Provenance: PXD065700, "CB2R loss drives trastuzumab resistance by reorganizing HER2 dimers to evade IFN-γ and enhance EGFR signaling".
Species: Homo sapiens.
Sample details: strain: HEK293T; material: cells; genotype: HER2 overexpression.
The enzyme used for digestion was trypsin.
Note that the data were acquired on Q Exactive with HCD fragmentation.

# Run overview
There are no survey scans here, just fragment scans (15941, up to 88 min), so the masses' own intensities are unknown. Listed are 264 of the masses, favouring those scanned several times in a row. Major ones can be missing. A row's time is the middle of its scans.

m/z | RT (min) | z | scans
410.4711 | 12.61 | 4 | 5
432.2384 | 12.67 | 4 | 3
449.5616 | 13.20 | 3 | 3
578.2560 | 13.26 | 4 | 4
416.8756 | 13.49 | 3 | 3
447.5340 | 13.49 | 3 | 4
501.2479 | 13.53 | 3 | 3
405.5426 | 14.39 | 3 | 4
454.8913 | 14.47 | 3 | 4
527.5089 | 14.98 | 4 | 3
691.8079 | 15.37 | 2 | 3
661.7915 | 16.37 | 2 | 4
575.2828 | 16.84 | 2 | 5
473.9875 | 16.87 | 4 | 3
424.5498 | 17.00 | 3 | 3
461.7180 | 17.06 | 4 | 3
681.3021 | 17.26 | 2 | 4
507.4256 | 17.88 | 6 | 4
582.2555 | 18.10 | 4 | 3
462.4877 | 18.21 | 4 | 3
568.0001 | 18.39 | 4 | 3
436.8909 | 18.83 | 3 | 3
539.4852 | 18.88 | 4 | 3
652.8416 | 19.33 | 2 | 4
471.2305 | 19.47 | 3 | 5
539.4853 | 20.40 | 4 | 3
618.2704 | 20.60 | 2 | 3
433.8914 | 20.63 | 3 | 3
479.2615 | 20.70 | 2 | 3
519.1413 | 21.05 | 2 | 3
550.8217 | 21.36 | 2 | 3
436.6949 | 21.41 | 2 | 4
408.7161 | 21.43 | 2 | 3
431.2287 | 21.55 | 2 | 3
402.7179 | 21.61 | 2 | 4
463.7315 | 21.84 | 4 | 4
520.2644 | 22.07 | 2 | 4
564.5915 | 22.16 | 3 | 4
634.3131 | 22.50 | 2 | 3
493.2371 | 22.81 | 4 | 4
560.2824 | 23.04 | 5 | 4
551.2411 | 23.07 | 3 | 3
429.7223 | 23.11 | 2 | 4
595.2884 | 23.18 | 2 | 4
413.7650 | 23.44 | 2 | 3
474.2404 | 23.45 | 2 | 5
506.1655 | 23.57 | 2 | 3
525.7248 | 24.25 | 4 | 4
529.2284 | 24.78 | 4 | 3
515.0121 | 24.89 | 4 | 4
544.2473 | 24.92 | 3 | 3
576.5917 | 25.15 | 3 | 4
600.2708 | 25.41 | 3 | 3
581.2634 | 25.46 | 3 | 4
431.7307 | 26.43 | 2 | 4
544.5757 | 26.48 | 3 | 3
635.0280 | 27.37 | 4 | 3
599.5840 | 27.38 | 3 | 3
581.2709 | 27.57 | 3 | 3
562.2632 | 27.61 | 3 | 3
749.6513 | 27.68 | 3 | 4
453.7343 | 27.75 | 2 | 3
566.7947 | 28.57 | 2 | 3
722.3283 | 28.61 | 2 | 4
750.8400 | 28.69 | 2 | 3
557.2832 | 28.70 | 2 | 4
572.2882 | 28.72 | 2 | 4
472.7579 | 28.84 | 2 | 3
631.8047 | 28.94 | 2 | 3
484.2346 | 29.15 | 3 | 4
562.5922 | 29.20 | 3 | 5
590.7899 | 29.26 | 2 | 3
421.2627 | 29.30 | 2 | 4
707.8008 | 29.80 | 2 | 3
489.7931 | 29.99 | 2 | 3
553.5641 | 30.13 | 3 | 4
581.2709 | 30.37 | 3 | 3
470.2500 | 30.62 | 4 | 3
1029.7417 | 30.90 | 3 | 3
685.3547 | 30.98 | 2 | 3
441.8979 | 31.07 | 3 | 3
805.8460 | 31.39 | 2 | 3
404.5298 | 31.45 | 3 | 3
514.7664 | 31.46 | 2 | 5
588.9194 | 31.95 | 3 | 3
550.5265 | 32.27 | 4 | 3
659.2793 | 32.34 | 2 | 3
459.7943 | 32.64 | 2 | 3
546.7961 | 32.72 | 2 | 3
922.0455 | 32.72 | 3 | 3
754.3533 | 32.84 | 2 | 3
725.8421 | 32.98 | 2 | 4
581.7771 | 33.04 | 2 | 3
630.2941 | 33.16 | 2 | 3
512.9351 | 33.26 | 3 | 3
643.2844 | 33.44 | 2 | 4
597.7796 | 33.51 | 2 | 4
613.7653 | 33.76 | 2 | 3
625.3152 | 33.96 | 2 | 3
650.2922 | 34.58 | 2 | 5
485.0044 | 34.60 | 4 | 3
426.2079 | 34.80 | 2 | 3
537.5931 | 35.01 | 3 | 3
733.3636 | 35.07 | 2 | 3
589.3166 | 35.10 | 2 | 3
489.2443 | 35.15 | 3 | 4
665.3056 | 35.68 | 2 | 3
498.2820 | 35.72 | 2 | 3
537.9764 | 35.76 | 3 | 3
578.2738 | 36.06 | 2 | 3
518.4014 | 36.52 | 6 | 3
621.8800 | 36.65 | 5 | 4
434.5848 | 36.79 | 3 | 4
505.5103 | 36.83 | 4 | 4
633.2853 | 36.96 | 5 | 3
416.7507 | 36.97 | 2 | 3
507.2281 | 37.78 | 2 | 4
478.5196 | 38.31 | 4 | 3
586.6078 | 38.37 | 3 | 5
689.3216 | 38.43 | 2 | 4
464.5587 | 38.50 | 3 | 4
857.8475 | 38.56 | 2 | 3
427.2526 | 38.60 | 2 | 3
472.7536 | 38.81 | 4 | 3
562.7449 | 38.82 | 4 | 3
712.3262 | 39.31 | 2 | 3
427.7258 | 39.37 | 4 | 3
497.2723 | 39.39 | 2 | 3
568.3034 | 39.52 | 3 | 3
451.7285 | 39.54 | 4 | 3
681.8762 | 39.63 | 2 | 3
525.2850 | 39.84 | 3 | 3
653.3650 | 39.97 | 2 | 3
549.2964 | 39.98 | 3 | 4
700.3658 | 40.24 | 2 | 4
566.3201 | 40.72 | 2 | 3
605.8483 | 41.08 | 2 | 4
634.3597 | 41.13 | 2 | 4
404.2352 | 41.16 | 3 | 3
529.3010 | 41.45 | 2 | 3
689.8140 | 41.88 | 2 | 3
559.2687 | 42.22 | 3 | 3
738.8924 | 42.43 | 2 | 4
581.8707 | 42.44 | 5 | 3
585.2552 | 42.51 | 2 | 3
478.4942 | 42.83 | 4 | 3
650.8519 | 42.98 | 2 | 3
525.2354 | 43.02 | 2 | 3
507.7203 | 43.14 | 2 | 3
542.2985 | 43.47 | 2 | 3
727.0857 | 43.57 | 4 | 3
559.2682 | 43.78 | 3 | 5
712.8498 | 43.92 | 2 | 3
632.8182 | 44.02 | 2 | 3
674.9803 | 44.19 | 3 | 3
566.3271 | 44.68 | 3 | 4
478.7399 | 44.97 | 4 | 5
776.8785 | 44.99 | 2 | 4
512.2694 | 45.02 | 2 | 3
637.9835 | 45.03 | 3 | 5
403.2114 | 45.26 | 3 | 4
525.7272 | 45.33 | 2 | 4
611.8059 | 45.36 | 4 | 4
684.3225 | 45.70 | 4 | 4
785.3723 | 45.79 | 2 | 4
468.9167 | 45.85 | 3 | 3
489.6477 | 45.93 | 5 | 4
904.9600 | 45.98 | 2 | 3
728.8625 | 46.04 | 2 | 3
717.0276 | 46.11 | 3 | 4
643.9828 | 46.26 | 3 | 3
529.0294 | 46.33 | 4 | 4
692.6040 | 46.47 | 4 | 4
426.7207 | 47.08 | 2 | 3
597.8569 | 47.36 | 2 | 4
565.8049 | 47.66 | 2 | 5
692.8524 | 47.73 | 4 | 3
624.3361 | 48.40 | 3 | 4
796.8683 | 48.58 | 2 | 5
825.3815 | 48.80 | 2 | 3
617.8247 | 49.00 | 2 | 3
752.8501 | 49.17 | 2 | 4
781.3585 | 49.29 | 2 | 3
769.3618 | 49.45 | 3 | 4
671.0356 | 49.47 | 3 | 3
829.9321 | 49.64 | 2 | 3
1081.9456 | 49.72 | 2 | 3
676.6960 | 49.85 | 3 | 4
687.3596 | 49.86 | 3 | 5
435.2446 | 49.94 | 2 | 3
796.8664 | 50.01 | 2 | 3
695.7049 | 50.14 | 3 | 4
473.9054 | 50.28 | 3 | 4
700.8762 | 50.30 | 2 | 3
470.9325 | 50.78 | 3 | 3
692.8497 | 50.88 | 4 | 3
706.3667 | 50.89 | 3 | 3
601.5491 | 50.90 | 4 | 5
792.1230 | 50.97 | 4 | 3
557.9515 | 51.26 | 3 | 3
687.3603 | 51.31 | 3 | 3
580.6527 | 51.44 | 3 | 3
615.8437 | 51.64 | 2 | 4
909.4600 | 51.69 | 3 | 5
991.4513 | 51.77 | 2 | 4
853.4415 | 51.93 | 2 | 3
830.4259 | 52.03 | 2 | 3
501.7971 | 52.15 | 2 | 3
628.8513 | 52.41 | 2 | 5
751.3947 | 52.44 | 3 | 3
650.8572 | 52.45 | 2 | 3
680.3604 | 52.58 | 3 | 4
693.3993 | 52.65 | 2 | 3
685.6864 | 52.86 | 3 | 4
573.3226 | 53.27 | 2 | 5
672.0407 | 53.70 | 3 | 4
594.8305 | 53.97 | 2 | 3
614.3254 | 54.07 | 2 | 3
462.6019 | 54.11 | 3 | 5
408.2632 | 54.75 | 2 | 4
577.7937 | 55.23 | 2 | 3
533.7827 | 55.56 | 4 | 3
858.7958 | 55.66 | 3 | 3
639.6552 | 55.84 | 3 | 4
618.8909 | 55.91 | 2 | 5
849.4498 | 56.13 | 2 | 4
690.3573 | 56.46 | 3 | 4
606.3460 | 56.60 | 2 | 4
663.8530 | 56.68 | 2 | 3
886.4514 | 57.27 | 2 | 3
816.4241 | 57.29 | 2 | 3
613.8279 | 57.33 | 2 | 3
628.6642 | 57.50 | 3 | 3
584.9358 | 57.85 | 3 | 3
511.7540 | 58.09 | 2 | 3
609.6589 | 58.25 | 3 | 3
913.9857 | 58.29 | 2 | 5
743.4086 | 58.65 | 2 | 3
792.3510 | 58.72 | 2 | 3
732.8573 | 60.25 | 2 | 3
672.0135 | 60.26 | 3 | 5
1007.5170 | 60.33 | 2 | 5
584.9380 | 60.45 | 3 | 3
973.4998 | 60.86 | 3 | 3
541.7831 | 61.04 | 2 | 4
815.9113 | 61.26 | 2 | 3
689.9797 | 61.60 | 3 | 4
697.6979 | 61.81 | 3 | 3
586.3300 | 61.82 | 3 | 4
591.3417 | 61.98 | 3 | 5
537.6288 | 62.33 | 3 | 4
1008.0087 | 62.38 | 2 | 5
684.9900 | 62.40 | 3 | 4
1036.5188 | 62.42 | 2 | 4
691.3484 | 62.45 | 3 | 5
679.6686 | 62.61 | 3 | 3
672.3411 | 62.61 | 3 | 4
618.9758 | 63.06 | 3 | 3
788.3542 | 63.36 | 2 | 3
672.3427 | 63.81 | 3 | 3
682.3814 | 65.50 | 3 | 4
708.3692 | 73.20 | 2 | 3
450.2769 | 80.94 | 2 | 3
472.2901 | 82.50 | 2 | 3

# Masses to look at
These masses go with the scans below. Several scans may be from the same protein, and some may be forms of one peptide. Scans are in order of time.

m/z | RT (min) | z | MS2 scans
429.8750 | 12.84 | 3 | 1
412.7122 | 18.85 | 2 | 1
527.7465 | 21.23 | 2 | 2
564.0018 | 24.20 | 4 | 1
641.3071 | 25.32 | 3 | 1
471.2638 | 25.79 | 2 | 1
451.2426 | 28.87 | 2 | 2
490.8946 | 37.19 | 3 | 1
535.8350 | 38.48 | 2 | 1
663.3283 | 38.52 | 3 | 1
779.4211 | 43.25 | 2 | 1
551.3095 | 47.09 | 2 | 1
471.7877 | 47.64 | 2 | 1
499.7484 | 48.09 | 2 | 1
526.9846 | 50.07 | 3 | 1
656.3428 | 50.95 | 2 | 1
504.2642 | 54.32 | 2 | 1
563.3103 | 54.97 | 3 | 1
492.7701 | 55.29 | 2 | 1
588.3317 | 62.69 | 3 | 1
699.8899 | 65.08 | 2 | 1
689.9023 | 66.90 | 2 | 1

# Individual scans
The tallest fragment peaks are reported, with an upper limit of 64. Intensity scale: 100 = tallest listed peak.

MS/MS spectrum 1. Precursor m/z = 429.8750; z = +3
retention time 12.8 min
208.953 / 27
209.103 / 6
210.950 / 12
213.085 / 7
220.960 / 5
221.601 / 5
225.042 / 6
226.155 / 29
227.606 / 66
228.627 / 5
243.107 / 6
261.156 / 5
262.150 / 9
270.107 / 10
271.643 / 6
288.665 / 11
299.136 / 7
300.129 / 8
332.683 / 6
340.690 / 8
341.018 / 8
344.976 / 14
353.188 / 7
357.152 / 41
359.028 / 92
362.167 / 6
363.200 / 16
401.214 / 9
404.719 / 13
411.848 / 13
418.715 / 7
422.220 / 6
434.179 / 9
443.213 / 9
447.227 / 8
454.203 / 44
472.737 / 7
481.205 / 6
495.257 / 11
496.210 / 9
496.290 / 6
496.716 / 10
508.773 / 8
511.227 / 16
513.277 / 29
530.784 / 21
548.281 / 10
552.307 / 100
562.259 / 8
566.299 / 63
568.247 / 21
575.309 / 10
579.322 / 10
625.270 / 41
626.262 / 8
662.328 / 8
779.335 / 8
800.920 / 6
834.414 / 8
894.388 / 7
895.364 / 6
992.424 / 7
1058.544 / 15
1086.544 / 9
First choice: APKPDGPGGGPGGSH, 0.99
Source protein: RNA-binding protein FUS (FUS, P35637)
Ion assignments: 227.606 y5^2+; 243.107 y2; 270.107 PDG internal; 299.136 PGGS internal; 300.129 y3; 357.152 y4; 454.203 y5; 481.205 PDGPGG internal; 495.257 PKPDG internal; 496.210 y12^2+; 496.716 y12^2+ 13C; 511.227 y6; 548.281 b6-H2O; 566.299 b6; 568.247 y7; 625.270 y8; 779.335 y10; 834.414 b10; 894.388 y11

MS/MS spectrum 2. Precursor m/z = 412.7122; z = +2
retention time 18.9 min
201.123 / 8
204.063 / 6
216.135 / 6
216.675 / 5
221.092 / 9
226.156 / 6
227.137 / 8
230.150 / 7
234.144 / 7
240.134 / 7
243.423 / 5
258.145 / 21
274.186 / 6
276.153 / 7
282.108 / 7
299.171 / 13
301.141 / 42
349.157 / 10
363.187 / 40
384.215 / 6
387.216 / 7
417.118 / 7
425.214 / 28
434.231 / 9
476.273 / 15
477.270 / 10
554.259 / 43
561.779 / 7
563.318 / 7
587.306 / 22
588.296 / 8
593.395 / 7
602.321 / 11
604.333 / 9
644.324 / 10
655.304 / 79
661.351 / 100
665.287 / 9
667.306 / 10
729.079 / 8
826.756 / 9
First choice: YGQLSEK, 0.99
Source protein: Programmed cell death protein 5 (PDCD5, O14737)
Ion assignments: 221.092 b2; 258.145 y2-H2O; 276.153 y2; 299.171 GQL internal; 349.157 b3; 363.187 y3; 476.273 y4; 587.306 y5-NH3; 604.333 y5; 644.324 y6-NH3; 661.351 y6

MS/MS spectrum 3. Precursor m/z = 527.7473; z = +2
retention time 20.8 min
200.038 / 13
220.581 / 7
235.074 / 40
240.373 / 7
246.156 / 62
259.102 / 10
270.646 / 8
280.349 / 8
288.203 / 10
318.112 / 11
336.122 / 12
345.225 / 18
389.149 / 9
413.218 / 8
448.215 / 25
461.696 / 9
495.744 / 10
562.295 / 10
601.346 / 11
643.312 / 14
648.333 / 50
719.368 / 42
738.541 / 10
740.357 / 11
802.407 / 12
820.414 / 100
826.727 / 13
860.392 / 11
First choice: SM[Oxidation]TASLSDAR, 0.99
Source protein: Protein transport protein Sec24A (SEC24A, O95486)
Ion assignments: 235.074 b2; 246.156 y2; 318.112 b3-H2O; 336.122 b3; 389.149 b4-H2O; 448.215 y4; 495.744 p-CH4SO^2+; 648.333 y6; 719.368 y7; 802.407 y8-H2O; 820.414 y8

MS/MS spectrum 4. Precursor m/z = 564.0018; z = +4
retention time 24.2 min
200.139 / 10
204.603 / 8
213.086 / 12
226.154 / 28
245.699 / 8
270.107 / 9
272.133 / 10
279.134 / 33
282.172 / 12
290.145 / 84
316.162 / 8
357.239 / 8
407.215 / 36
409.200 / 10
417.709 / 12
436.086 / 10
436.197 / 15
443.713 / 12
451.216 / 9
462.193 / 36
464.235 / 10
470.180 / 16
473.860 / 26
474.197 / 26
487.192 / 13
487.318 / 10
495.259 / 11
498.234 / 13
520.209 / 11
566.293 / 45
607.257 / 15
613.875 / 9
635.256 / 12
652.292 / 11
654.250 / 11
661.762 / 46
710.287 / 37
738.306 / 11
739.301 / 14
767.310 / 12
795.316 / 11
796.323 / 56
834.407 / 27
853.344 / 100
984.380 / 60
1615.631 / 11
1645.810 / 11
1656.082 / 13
Relative to scan 1, this peptide measures about 965.37 Da heavier. Shared peaks include scan 1's b6 and b10. Shifted by that mass, divided by the ion's charge: scan 1's y5^2+ to 710.287 (y14^2+ here).
First choice: APKPDGPGGGPGGSHMGGNYGDDR, 0.90
Source protein: RNA-binding protein FUS (FUS, P35637)
Ion assignments: 213.086 PD internal; 226.154 PK internal; 270.107 PDG internal; 272.133 y2-H2O; 290.145 y2; 417.709 b10^2+; 436.197 PGGSH internal; 462.193 y4; 473.860 y14^3+; 474.197 y14^3+ 13C; 495.259 PKPDG internal; 566.293 b6; 661.762 y13^2+; 710.287 y14^2+; 739.301 y6; 767.310 y16^2+; 796.323 y7; 834.407 b10; 853.344 y8; 984.380 y9

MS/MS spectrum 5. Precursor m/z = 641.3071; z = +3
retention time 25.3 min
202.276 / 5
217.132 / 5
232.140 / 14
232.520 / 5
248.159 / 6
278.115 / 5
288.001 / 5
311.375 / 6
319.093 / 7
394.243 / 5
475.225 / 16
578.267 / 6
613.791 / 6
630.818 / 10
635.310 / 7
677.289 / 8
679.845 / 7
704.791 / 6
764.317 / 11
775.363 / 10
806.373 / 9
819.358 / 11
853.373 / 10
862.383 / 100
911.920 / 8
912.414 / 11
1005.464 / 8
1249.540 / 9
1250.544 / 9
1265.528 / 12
First choice: VVSSQRPFQESSDNEGR, 0.99
Source protein: E3 ubiquitin-protein ligase MARCHF7 (MARCHF7, Q9H992)
Ion assignments: 232.140 y2; 475.225 y4; 635.310 p-H2O^3+; 677.289 y6; 764.317 y7; 775.363 y13^2+; 853.373 y15-H2O^2+; 862.383 y15^2+; 911.920 y16^2+; 912.414 y16^2+ 13C; 1265.528 y11

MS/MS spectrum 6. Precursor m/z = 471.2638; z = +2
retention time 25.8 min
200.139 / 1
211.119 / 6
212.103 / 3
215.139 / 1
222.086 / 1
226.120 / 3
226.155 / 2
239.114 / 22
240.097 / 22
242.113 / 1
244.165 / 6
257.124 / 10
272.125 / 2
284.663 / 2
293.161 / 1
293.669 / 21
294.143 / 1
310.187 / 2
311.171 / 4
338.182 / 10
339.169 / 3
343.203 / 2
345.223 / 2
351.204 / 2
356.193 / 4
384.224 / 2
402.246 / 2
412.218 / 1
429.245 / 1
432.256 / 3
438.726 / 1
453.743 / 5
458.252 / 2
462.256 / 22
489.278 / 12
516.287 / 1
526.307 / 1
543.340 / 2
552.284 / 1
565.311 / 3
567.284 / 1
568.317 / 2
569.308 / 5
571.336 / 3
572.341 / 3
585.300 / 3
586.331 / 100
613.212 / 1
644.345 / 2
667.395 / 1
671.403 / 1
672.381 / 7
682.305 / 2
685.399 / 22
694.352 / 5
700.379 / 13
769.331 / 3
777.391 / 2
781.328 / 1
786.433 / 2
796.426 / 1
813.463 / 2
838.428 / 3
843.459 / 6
First choice: QQVPSIRN, 0.40; alternatively QQVSPIRN, 0.30
Ion assignments for the first candidate: 239.114 b2-H2O; 240.097 b2-NH3; 257.124 b2; 284.663 y5-H2O^2+; 293.669 y5^2+; 338.182 b3-H2O; 339.169 b3-NH3; 343.203 y6^2+; 356.193 b3; 402.246 y3; 412.218 QVPS internal; 462.256 p-H2O^2+; 489.278 y4; 568.317 y5-H2O; 569.308 y5-NH3; 586.331 y5; 667.395 y6-H2O; 685.399 y6; 796.426 y7-NH3; 813.463 y7

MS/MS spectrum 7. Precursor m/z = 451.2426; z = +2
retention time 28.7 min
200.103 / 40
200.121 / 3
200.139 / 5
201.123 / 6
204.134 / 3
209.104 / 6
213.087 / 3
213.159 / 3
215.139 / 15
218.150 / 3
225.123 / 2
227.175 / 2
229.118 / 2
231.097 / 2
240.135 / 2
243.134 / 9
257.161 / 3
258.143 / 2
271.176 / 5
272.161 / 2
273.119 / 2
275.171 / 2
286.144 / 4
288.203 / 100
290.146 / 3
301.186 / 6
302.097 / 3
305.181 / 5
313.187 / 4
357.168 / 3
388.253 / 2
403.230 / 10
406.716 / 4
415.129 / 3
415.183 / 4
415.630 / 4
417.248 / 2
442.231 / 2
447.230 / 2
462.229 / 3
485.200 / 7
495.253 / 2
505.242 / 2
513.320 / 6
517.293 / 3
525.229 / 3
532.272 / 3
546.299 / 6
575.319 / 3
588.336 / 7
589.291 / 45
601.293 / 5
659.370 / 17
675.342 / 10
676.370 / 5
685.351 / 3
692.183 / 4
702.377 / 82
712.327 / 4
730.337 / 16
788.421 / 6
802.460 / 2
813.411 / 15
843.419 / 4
First choice: AQLGEDIR, 0.99
Source protein: Protein TFG (TFG, Q92734)
Ion assignments: 200.103 b2; 201.123 DI-CO internal; 229.118 DI internal; 271.176 y2-NH3; 286.144 y5-H2O^2+; 288.203 y2; 302.097 GED internal; 313.187 b3; 403.230 y3; 406.716 y7-H2O^2+; 415.183 LGED internal; 442.231 p-H2O^2+; 532.272 y4; 589.291 y5; 685.351 y6-NH3; 702.377 y6; 813.411 y7-NH3

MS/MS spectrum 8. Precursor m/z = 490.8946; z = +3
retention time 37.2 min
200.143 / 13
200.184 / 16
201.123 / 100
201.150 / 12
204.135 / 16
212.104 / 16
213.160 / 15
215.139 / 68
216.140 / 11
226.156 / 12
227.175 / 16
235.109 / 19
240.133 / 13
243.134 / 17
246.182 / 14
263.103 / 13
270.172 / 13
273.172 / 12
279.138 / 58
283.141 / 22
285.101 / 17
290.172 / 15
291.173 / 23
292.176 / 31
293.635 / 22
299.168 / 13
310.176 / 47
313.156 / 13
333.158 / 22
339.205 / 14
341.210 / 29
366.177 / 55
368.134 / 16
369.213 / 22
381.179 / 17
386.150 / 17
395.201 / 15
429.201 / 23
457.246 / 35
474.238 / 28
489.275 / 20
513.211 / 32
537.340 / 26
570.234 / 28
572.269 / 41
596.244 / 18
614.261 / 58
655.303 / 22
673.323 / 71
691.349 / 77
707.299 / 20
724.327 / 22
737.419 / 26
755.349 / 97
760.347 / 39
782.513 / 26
First choice: DIHM[Oxidation]TPSTDFYK, 0.99
Source protein: Protein transport protein Sec24A (SEC24A, O95486)
Ion assignments: 201.123 a2; 310.176 y2; 366.177 b3; 386.150 HM[Oxidation]T internal; 429.201 y7^2+; 457.246 y3; 513.211 b4; 572.269 y4; 596.244 b5-H2O; 614.261 b5; 655.303 y5-H2O; 673.323 y5; 760.347 y6

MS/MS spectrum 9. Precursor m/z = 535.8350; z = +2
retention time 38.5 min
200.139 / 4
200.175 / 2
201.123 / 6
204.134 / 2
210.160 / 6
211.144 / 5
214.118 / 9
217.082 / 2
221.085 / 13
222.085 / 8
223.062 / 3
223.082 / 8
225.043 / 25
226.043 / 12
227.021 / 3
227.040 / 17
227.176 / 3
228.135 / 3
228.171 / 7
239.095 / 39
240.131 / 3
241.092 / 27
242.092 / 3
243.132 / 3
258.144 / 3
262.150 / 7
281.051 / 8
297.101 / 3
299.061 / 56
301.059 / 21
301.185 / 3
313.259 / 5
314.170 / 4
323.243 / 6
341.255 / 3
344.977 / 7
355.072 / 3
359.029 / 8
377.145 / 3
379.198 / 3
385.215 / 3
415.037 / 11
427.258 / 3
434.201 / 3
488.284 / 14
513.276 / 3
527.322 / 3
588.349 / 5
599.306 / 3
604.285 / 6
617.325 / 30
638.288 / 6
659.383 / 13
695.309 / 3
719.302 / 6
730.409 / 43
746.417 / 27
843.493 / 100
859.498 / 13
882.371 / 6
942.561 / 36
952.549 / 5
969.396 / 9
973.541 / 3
First choice: KVLLEAIER, 0.99
Source protein: Pre-mRNA-processing factor 39 (PRPF39, Q86UA1)
Ion assignments: 200.175 a2; 210.160 b2-H2O; 211.144 b2-NH3; 228.171 b2; 313.259 a3; 314.170 LEA internal; 323.243 b3-H2O; 341.255 b3; 427.258 LLEA internal; 488.284 y4; 527.322 p-NH3^2+; 617.325 y5; 730.409 y6; 843.493 y7; 942.561 y8

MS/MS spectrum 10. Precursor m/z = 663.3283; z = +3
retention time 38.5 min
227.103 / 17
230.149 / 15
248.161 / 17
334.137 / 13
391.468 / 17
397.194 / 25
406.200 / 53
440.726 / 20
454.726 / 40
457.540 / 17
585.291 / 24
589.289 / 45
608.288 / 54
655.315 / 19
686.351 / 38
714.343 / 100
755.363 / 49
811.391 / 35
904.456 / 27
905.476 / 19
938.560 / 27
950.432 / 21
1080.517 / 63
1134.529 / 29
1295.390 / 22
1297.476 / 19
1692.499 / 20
First choice: IERGEEPPPEVFSTGDTK, 0.90
Source protein: AT-rich interactive domain-containing protein 1B (ARID1B, Q8NFD5)
Ion assignments: 227.103 EP internal; 230.149 y2-H2O; 248.161 y2; 397.194 b7-H2O^2+; 406.200 b7^2+; 454.726 b8^2+; 585.291 b5; 589.289 y11^2+; 608.288 y6; 714.343 b6; 755.363 y7; 811.391 b7; 1080.517 y10; 1134.529 b10

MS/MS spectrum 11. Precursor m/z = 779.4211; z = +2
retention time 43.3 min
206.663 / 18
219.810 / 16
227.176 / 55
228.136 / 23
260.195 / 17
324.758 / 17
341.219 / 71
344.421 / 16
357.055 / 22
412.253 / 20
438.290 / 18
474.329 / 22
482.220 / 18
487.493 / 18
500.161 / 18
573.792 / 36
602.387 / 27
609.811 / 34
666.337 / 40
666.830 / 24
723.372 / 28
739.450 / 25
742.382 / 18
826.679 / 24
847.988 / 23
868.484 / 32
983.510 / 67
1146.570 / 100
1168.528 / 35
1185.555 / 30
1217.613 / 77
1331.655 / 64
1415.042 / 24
First choice: LLNAYDEHQTLLK, 0.99
Source protein: Pre-mRNA-processing factor 39 (PRPF39, Q86UA1)
Ion assignments: 227.176 b2; 228.136 LN internal; 260.195 y2; 341.219 b3; 412.253 b4; 474.329 y4; 573.792 y9^2+; 602.387 y5; 666.337 y11^2+; 739.450 y6; 868.484 y7; 983.510 y8; 1146.570 y9; 1168.528 b10-NH3; 1185.555 b10; 1217.613 y10; 1331.655 y11

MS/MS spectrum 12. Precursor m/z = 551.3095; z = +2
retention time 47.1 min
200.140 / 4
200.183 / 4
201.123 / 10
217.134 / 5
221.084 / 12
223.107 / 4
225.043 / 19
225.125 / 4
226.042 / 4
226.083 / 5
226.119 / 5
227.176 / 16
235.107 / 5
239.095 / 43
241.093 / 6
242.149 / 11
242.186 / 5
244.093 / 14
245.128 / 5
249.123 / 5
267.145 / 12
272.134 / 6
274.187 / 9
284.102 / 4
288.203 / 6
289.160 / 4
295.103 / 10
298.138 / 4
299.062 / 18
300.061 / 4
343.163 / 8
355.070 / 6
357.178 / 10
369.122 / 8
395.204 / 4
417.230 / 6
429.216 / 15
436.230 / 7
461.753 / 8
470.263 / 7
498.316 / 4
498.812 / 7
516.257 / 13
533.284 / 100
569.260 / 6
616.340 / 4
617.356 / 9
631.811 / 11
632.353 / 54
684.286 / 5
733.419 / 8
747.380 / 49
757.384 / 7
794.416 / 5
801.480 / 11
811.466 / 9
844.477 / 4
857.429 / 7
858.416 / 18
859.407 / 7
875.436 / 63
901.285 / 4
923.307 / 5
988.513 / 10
First choice: ILQDVPFNR, 0.99
Source protein: Protein zyg-11 homolog B (ZYG11B, Q9C0D3)
Ion assignments: 217.134 PF-CO internal; 227.176 b2; 242.149 LQ internal; 244.093 QD internal; 245.128 PF internal; 267.145 y4^2+; 272.134 y2-NH3; 289.160 y2; 343.163 QDV internal; 357.178 LQD internal; 429.216 y7-H2O^2+; 436.230 y3; 470.263 b4; 516.257 y4-NH3; 533.284 y4; 632.353 y5; 747.380 y6; 857.429 y7-H2O; 858.416 y7-NH3; 875.436 y7; 988.513 y8

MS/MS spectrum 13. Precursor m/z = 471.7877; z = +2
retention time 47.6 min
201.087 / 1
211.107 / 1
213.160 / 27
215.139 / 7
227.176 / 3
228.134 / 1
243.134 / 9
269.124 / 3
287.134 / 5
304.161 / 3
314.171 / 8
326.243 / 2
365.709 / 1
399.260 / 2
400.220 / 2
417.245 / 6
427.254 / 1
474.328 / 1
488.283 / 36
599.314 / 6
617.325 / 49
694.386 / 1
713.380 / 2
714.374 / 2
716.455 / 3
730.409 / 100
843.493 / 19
Compared with scan 9, the neutral mass is about 128.09 Da lighter. Shared peaks include scan 9's y4, y5, y6 and y7. Moved by the same mass: that scan's b3 to 213.160 (b2 here).
First choice: VLLEAIER, 0.99
Source protein: Pre-mRNA-processing factor 39 (PRPF39, Q86UA1)
Ion assignments: 201.087 EA internal; 213.160 b2; 215.139 LE-CO internal; 227.176 LL internal; 243.134 LE internal; 287.134 y2-NH3; 304.161 y2; 314.171 LEA internal; 326.243 b3; 365.709 y6^2+; 400.220 y3-NH3; 417.245 y3; 427.254 LLEA internal; 488.283 y4; 599.314 y5-H2O; 617.325 y5; 713.380 y6-NH3; 730.409 y6; 843.493 y7

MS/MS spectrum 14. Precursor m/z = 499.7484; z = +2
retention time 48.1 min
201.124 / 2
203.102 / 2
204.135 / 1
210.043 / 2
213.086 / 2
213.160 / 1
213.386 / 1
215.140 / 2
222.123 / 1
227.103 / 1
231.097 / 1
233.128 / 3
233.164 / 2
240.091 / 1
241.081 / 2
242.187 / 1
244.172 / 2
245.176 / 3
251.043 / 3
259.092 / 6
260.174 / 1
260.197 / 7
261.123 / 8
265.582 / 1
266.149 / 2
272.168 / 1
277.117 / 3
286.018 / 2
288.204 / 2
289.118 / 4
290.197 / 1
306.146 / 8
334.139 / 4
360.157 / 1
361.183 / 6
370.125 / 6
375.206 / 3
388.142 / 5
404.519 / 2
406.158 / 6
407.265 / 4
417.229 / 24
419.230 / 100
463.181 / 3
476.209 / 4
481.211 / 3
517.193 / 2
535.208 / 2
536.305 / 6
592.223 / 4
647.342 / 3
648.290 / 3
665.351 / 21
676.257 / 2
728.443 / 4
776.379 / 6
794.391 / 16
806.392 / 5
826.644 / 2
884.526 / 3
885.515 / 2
First choice: [Carbamidomethyl]-FEEEFIK, 0.85
Source protein: Sorting nexin-9 (SNX9, Q9Y5X1)
Ion assignments: 242.187 y2-H2O; 260.197 y2; 306.146 a2; 334.139 b2; 406.158 EEF internal; 407.265 y3; 463.181 b3; 536.305 y4; 592.223 b4; 647.342 y5-H2O; 665.351 y5; 776.379 y6-H2O; 794.391 y6

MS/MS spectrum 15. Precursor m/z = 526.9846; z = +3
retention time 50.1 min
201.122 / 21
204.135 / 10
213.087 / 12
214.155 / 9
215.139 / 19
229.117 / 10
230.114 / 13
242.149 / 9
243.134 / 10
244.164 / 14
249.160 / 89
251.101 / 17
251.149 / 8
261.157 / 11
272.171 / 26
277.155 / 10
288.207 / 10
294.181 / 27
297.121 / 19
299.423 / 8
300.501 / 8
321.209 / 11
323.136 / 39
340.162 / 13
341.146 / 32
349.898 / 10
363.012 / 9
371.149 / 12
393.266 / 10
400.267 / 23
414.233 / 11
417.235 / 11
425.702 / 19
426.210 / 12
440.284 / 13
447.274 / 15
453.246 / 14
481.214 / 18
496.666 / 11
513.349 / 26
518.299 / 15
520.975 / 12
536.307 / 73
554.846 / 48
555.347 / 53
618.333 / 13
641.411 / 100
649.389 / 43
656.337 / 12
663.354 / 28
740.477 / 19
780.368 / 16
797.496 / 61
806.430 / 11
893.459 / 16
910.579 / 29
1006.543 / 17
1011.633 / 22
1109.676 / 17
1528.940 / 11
First choice: QTQLPTLGVGALKPR, 0.99
Source protein: Protein transport protein Sec24A (SEC24A, O95486)
Ion assignments: 213.087 b2-NH3; 230.114 b2; 242.149 GAL internal; 272.171 y2; 321.209 y6^2+; 340.162 b3-H2O; 341.146 b3-NH3; 400.267 y3; 447.274 y9-NH3^2+; 453.246 b4-H2O; 513.349 y4; 520.975 p-H2O^3+; 554.846 y11^2+; 555.347 y11^2+ 13C; 641.411 y6; 740.477 y7; 797.496 y8; 910.579 y9; 1011.633 y10

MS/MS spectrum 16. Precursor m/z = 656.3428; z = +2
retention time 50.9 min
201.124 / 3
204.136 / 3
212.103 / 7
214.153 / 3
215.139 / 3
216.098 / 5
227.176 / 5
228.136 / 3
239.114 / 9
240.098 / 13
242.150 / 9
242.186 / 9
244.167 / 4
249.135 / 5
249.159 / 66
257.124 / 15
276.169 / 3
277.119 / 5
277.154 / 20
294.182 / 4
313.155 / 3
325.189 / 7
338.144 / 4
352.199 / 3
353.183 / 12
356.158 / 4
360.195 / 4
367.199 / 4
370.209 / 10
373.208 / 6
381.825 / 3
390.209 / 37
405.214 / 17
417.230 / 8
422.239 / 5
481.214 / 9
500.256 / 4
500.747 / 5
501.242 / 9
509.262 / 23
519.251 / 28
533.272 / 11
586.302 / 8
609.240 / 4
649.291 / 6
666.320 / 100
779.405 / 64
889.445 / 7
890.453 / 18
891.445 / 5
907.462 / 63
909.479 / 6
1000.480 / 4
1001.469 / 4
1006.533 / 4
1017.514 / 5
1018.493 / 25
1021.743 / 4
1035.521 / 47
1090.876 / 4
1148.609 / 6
First choice: YLQQIFESQR, 0.99
Source protein: SWI/SNF-related matrix-associated actin-dependent regulator of chromatin subfamily D member 1 (SMARCD1, Q96GM5)
Ion assignments: 214.153 LQ-CO internal; 216.098 SQ internal; 242.150 LQ internal; 249.159 a2; 257.124 QQ internal; 277.119 FE internal; 277.154 b2; 370.209 LQQ internal; 390.209 y3; 405.214 b3; 501.242 y4-H2O; 509.262 y8-H2O^2+; 519.251 y4; 533.272 b4; 649.291 y5-NH3; 666.320 y5; 779.405 y6; 889.445 y7-H2O; 907.462 y7; 1017.514 y8-H2O; 1018.493 y8-NH3; 1035.521 y8; 1148.609 y9

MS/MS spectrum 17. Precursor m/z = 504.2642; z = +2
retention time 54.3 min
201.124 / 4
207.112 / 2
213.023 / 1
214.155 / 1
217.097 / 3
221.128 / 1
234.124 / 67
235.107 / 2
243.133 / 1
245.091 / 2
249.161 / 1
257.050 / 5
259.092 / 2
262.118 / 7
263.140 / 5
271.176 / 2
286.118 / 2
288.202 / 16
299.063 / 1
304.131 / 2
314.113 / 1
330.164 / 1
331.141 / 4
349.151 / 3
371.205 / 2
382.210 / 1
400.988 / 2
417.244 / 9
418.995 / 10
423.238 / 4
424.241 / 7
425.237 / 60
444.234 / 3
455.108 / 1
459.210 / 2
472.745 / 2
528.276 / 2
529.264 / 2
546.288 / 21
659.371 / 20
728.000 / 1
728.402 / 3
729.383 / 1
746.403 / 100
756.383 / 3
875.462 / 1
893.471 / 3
First choice: NFSLLNVSN, 0.99
Source protein: Isoform 2 of Polypeptide N-acetylgalactosaminyltransferase 18 (GALNT18, Q6P9A2-2)
Ion assignments: 201.124 SL internal; 207.112 FS-CO internal; 217.097 FS-H2O internal; 234.124 a2; 235.107 FS internal; 245.091 b2-NH3; 262.118 b2; 331.141 b3-H2O; 349.151 b3; 528.276 y5-H2O; 529.264 y5-NH3; 546.288 y5; 659.371 y6; 729.383 y7-NH3; 746.403 y7; 875.462 b8; 893.471 y8

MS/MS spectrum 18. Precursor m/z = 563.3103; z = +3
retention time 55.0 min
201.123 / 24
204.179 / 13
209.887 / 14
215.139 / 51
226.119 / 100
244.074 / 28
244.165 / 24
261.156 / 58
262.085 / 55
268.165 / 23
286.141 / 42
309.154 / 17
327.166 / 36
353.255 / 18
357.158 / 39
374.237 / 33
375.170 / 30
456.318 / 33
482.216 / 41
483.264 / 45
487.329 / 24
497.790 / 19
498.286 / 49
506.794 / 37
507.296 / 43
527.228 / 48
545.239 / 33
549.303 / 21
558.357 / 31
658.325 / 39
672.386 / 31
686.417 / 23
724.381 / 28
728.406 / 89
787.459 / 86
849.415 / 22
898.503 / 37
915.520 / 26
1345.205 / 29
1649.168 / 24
First choice: C[Carbamidomethyl]TLTSIPQTQALLNK, 0.99
Source protein: Protein transport protein Sec24A (SEC24A, O95486)
Ion assignments: 201.123 SI internal; 215.139 TL internal; 226.119 PQ internal; 244.074 b2-H2O; 244.165 y4^2+; 261.156 y2; 262.085 b2; 309.154 PQT-H2O internal; 327.166 PQT internal; 357.158 b3-H2O; 374.237 y3; 375.170 b3; 487.329 y4; 497.790 y9-H2O^2+; 498.286 y9-NH3^2+; 506.794 y9^2+; 507.296 y9^2+ 13C; 545.239 b5-H2O; 558.357 y5; 658.325 b6-H2O; 686.417 y6; 787.459 y7; 898.503 y8-NH3; 915.520 y8

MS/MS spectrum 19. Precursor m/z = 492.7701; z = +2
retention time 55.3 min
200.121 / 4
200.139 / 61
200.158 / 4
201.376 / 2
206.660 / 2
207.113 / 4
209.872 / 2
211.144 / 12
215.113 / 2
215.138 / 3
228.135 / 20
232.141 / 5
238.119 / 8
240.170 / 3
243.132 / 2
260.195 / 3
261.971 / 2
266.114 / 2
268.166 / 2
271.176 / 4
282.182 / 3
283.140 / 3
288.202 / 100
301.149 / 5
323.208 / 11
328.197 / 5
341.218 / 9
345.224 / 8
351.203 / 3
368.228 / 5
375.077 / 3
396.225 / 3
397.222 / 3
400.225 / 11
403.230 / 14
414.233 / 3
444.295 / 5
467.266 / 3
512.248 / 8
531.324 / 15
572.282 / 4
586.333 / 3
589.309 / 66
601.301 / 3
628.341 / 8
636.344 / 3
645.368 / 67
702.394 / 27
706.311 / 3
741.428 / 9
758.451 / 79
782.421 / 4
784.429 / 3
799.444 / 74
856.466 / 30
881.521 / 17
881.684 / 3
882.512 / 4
First choice: IAPNWDIR, 0.90
Source protein: Serine/threonine-protein kinase ULK4 (ULK4, Q96C45)
Ion assignments: 271.176 y2-NH3; 282.182 b3; 283.140 APN internal; 288.202 y2; 368.228 a4; 396.225 b4; 403.230 y3; 572.282 y4-NH3; 589.309 y4

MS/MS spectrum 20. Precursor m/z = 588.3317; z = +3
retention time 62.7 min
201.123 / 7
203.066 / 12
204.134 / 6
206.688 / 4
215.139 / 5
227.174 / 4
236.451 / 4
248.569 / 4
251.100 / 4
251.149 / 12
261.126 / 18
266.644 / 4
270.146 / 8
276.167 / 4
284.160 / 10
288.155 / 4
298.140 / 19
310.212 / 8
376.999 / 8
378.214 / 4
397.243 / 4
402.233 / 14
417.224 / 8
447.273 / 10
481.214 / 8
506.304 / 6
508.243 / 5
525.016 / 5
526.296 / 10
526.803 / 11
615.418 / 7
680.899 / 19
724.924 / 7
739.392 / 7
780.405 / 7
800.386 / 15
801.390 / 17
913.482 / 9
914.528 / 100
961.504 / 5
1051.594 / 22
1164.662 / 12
First choice: DSLSPVLHPSDLILTR, 0.90
Source protein: GPN-loop GTPase 1 (GPN1, Q9HCN4)
Ion assignments: 201.123 SL internal; 203.066 b2; 215.139 LT internal; 227.174 LI internal; 251.149 LH internal; 276.167 y2; 284.160 SPV internal; 288.155 a3; 298.140 b3-H2O; 310.212 PVL internal; 397.243 LSPV internal; 447.273 PVLH internal; 526.296 y9^2+; 615.418 y5; 680.899 y12^2+; 914.528 y8; 1051.594 y9; 1164.662 y10

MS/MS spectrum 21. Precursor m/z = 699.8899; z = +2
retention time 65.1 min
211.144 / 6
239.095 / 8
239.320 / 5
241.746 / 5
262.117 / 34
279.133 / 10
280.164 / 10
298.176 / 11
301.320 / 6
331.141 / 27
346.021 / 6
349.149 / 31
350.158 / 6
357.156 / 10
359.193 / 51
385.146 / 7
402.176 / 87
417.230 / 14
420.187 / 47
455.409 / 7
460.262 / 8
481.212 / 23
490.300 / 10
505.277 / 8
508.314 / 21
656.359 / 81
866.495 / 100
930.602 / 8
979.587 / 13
First choice: [Carbamidomethyl]-FGSAIPIPSLPDK, 0.75
Source protein: Sorting nexin-9 (SNX9, Q9Y5X1), if the peptide is right
Ion assignments: 211.144 IP internal; 262.117 b2; 280.164 IPS-H2O internal; 298.176 IPS internal; 331.141 b3-H2O; 349.149 b3; 359.193 y3; 402.176 b4-H2O; 420.187 b4; 508.314 PIPSL internal; 656.359 y6; 866.495 y8; 979.587 y9

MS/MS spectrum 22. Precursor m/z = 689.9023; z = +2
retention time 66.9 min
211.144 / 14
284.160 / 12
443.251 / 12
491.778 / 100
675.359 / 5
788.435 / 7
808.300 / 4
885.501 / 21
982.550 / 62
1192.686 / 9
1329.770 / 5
First choice: SVPLPPLILNC[Carbamidomethyl]R, 0.99
Source protein: Microfibril-associated glycoprotein 3 (MFAP3, P55082)
Ion assignments: 211.144 PL internal; 284.160 b3; 443.251 y7^2+; 491.778 y8^2+; 675.359 y5; 885.501 y7; 982.550 y8; 1192.686 y10

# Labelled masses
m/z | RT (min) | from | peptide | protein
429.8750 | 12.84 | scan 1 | APKPDGPGGGPGGSH | FUS
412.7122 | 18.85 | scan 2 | YGQLSEK | PDCD5
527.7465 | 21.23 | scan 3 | SM[Oxidation]TASLSDAR | SEC24A
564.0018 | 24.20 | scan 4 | APKPDGPGGGPGGSHMGGNYGDDR | FUS
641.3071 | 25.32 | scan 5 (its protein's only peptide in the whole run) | VVSSQRPFQESSDNEGR | MARCHF7 (rests on one peptide)
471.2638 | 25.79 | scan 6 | QQVPSIRN (only a guess) | -
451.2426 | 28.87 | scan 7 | AQLGEDIR | TFG
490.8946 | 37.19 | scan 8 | DIHM[Oxidation]TPSTDFYK | SEC24A
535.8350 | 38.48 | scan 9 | KVLLEAIER | PRPF39
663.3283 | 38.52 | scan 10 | IERGEEPPPEVFSTGDTK | ARID1B
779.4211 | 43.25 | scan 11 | LLNAYDEHQTLLK | PRPF39
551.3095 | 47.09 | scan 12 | ILQDVPFNR | ZYG11B
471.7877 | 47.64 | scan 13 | VLLEAIER | PRPF39
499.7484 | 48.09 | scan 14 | [Carbamidomethyl]-FEEEFIK | SNX9
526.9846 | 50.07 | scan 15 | QTQLPTLGVGALKPR | SEC24A
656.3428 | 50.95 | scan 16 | YLQQIFESQR | SMARCD1
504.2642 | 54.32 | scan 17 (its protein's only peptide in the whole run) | NFSLLNVSN | GALNT18 (rests on one peptide)
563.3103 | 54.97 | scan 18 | C[Carbamidomethyl]TLTSIPQTQALLNK | SEC24A
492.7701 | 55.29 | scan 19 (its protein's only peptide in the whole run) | IAPNWDIR | ULK4 (rests on one peptide)
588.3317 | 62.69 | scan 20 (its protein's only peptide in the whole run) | DSLSPVLHPSDLILTR | GPN1 (rests on one peptide)
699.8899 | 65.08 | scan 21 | [Carbamidomethyl]-FGSAIPIPSLPDK (uncertain) | SNX9, if the peptide is right
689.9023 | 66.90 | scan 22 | SVPLPPLILNC[Carbamidomethyl]R | MFAP3

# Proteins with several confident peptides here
- Scans 1 and 4: 2 peptides of RNA-binding protein FUS (FUS, P35637). These scans cover residues 449-472 of its 526 residues.
- Scans 3, 8, 15 and 18: 4 peptides of Protein transport protein Sec24A (SEC24A, O95486). These scans cover residues 388-402, 638-652, 663-674 and 855-864 of its 1093 residues.
- Scans 9, 11 and 13: 3 peptides of Pre-mRNA-processing factor 39 (PRPF39, Q86UA1). These scans cover residues 514-522 and 587-599 of its 669 residues.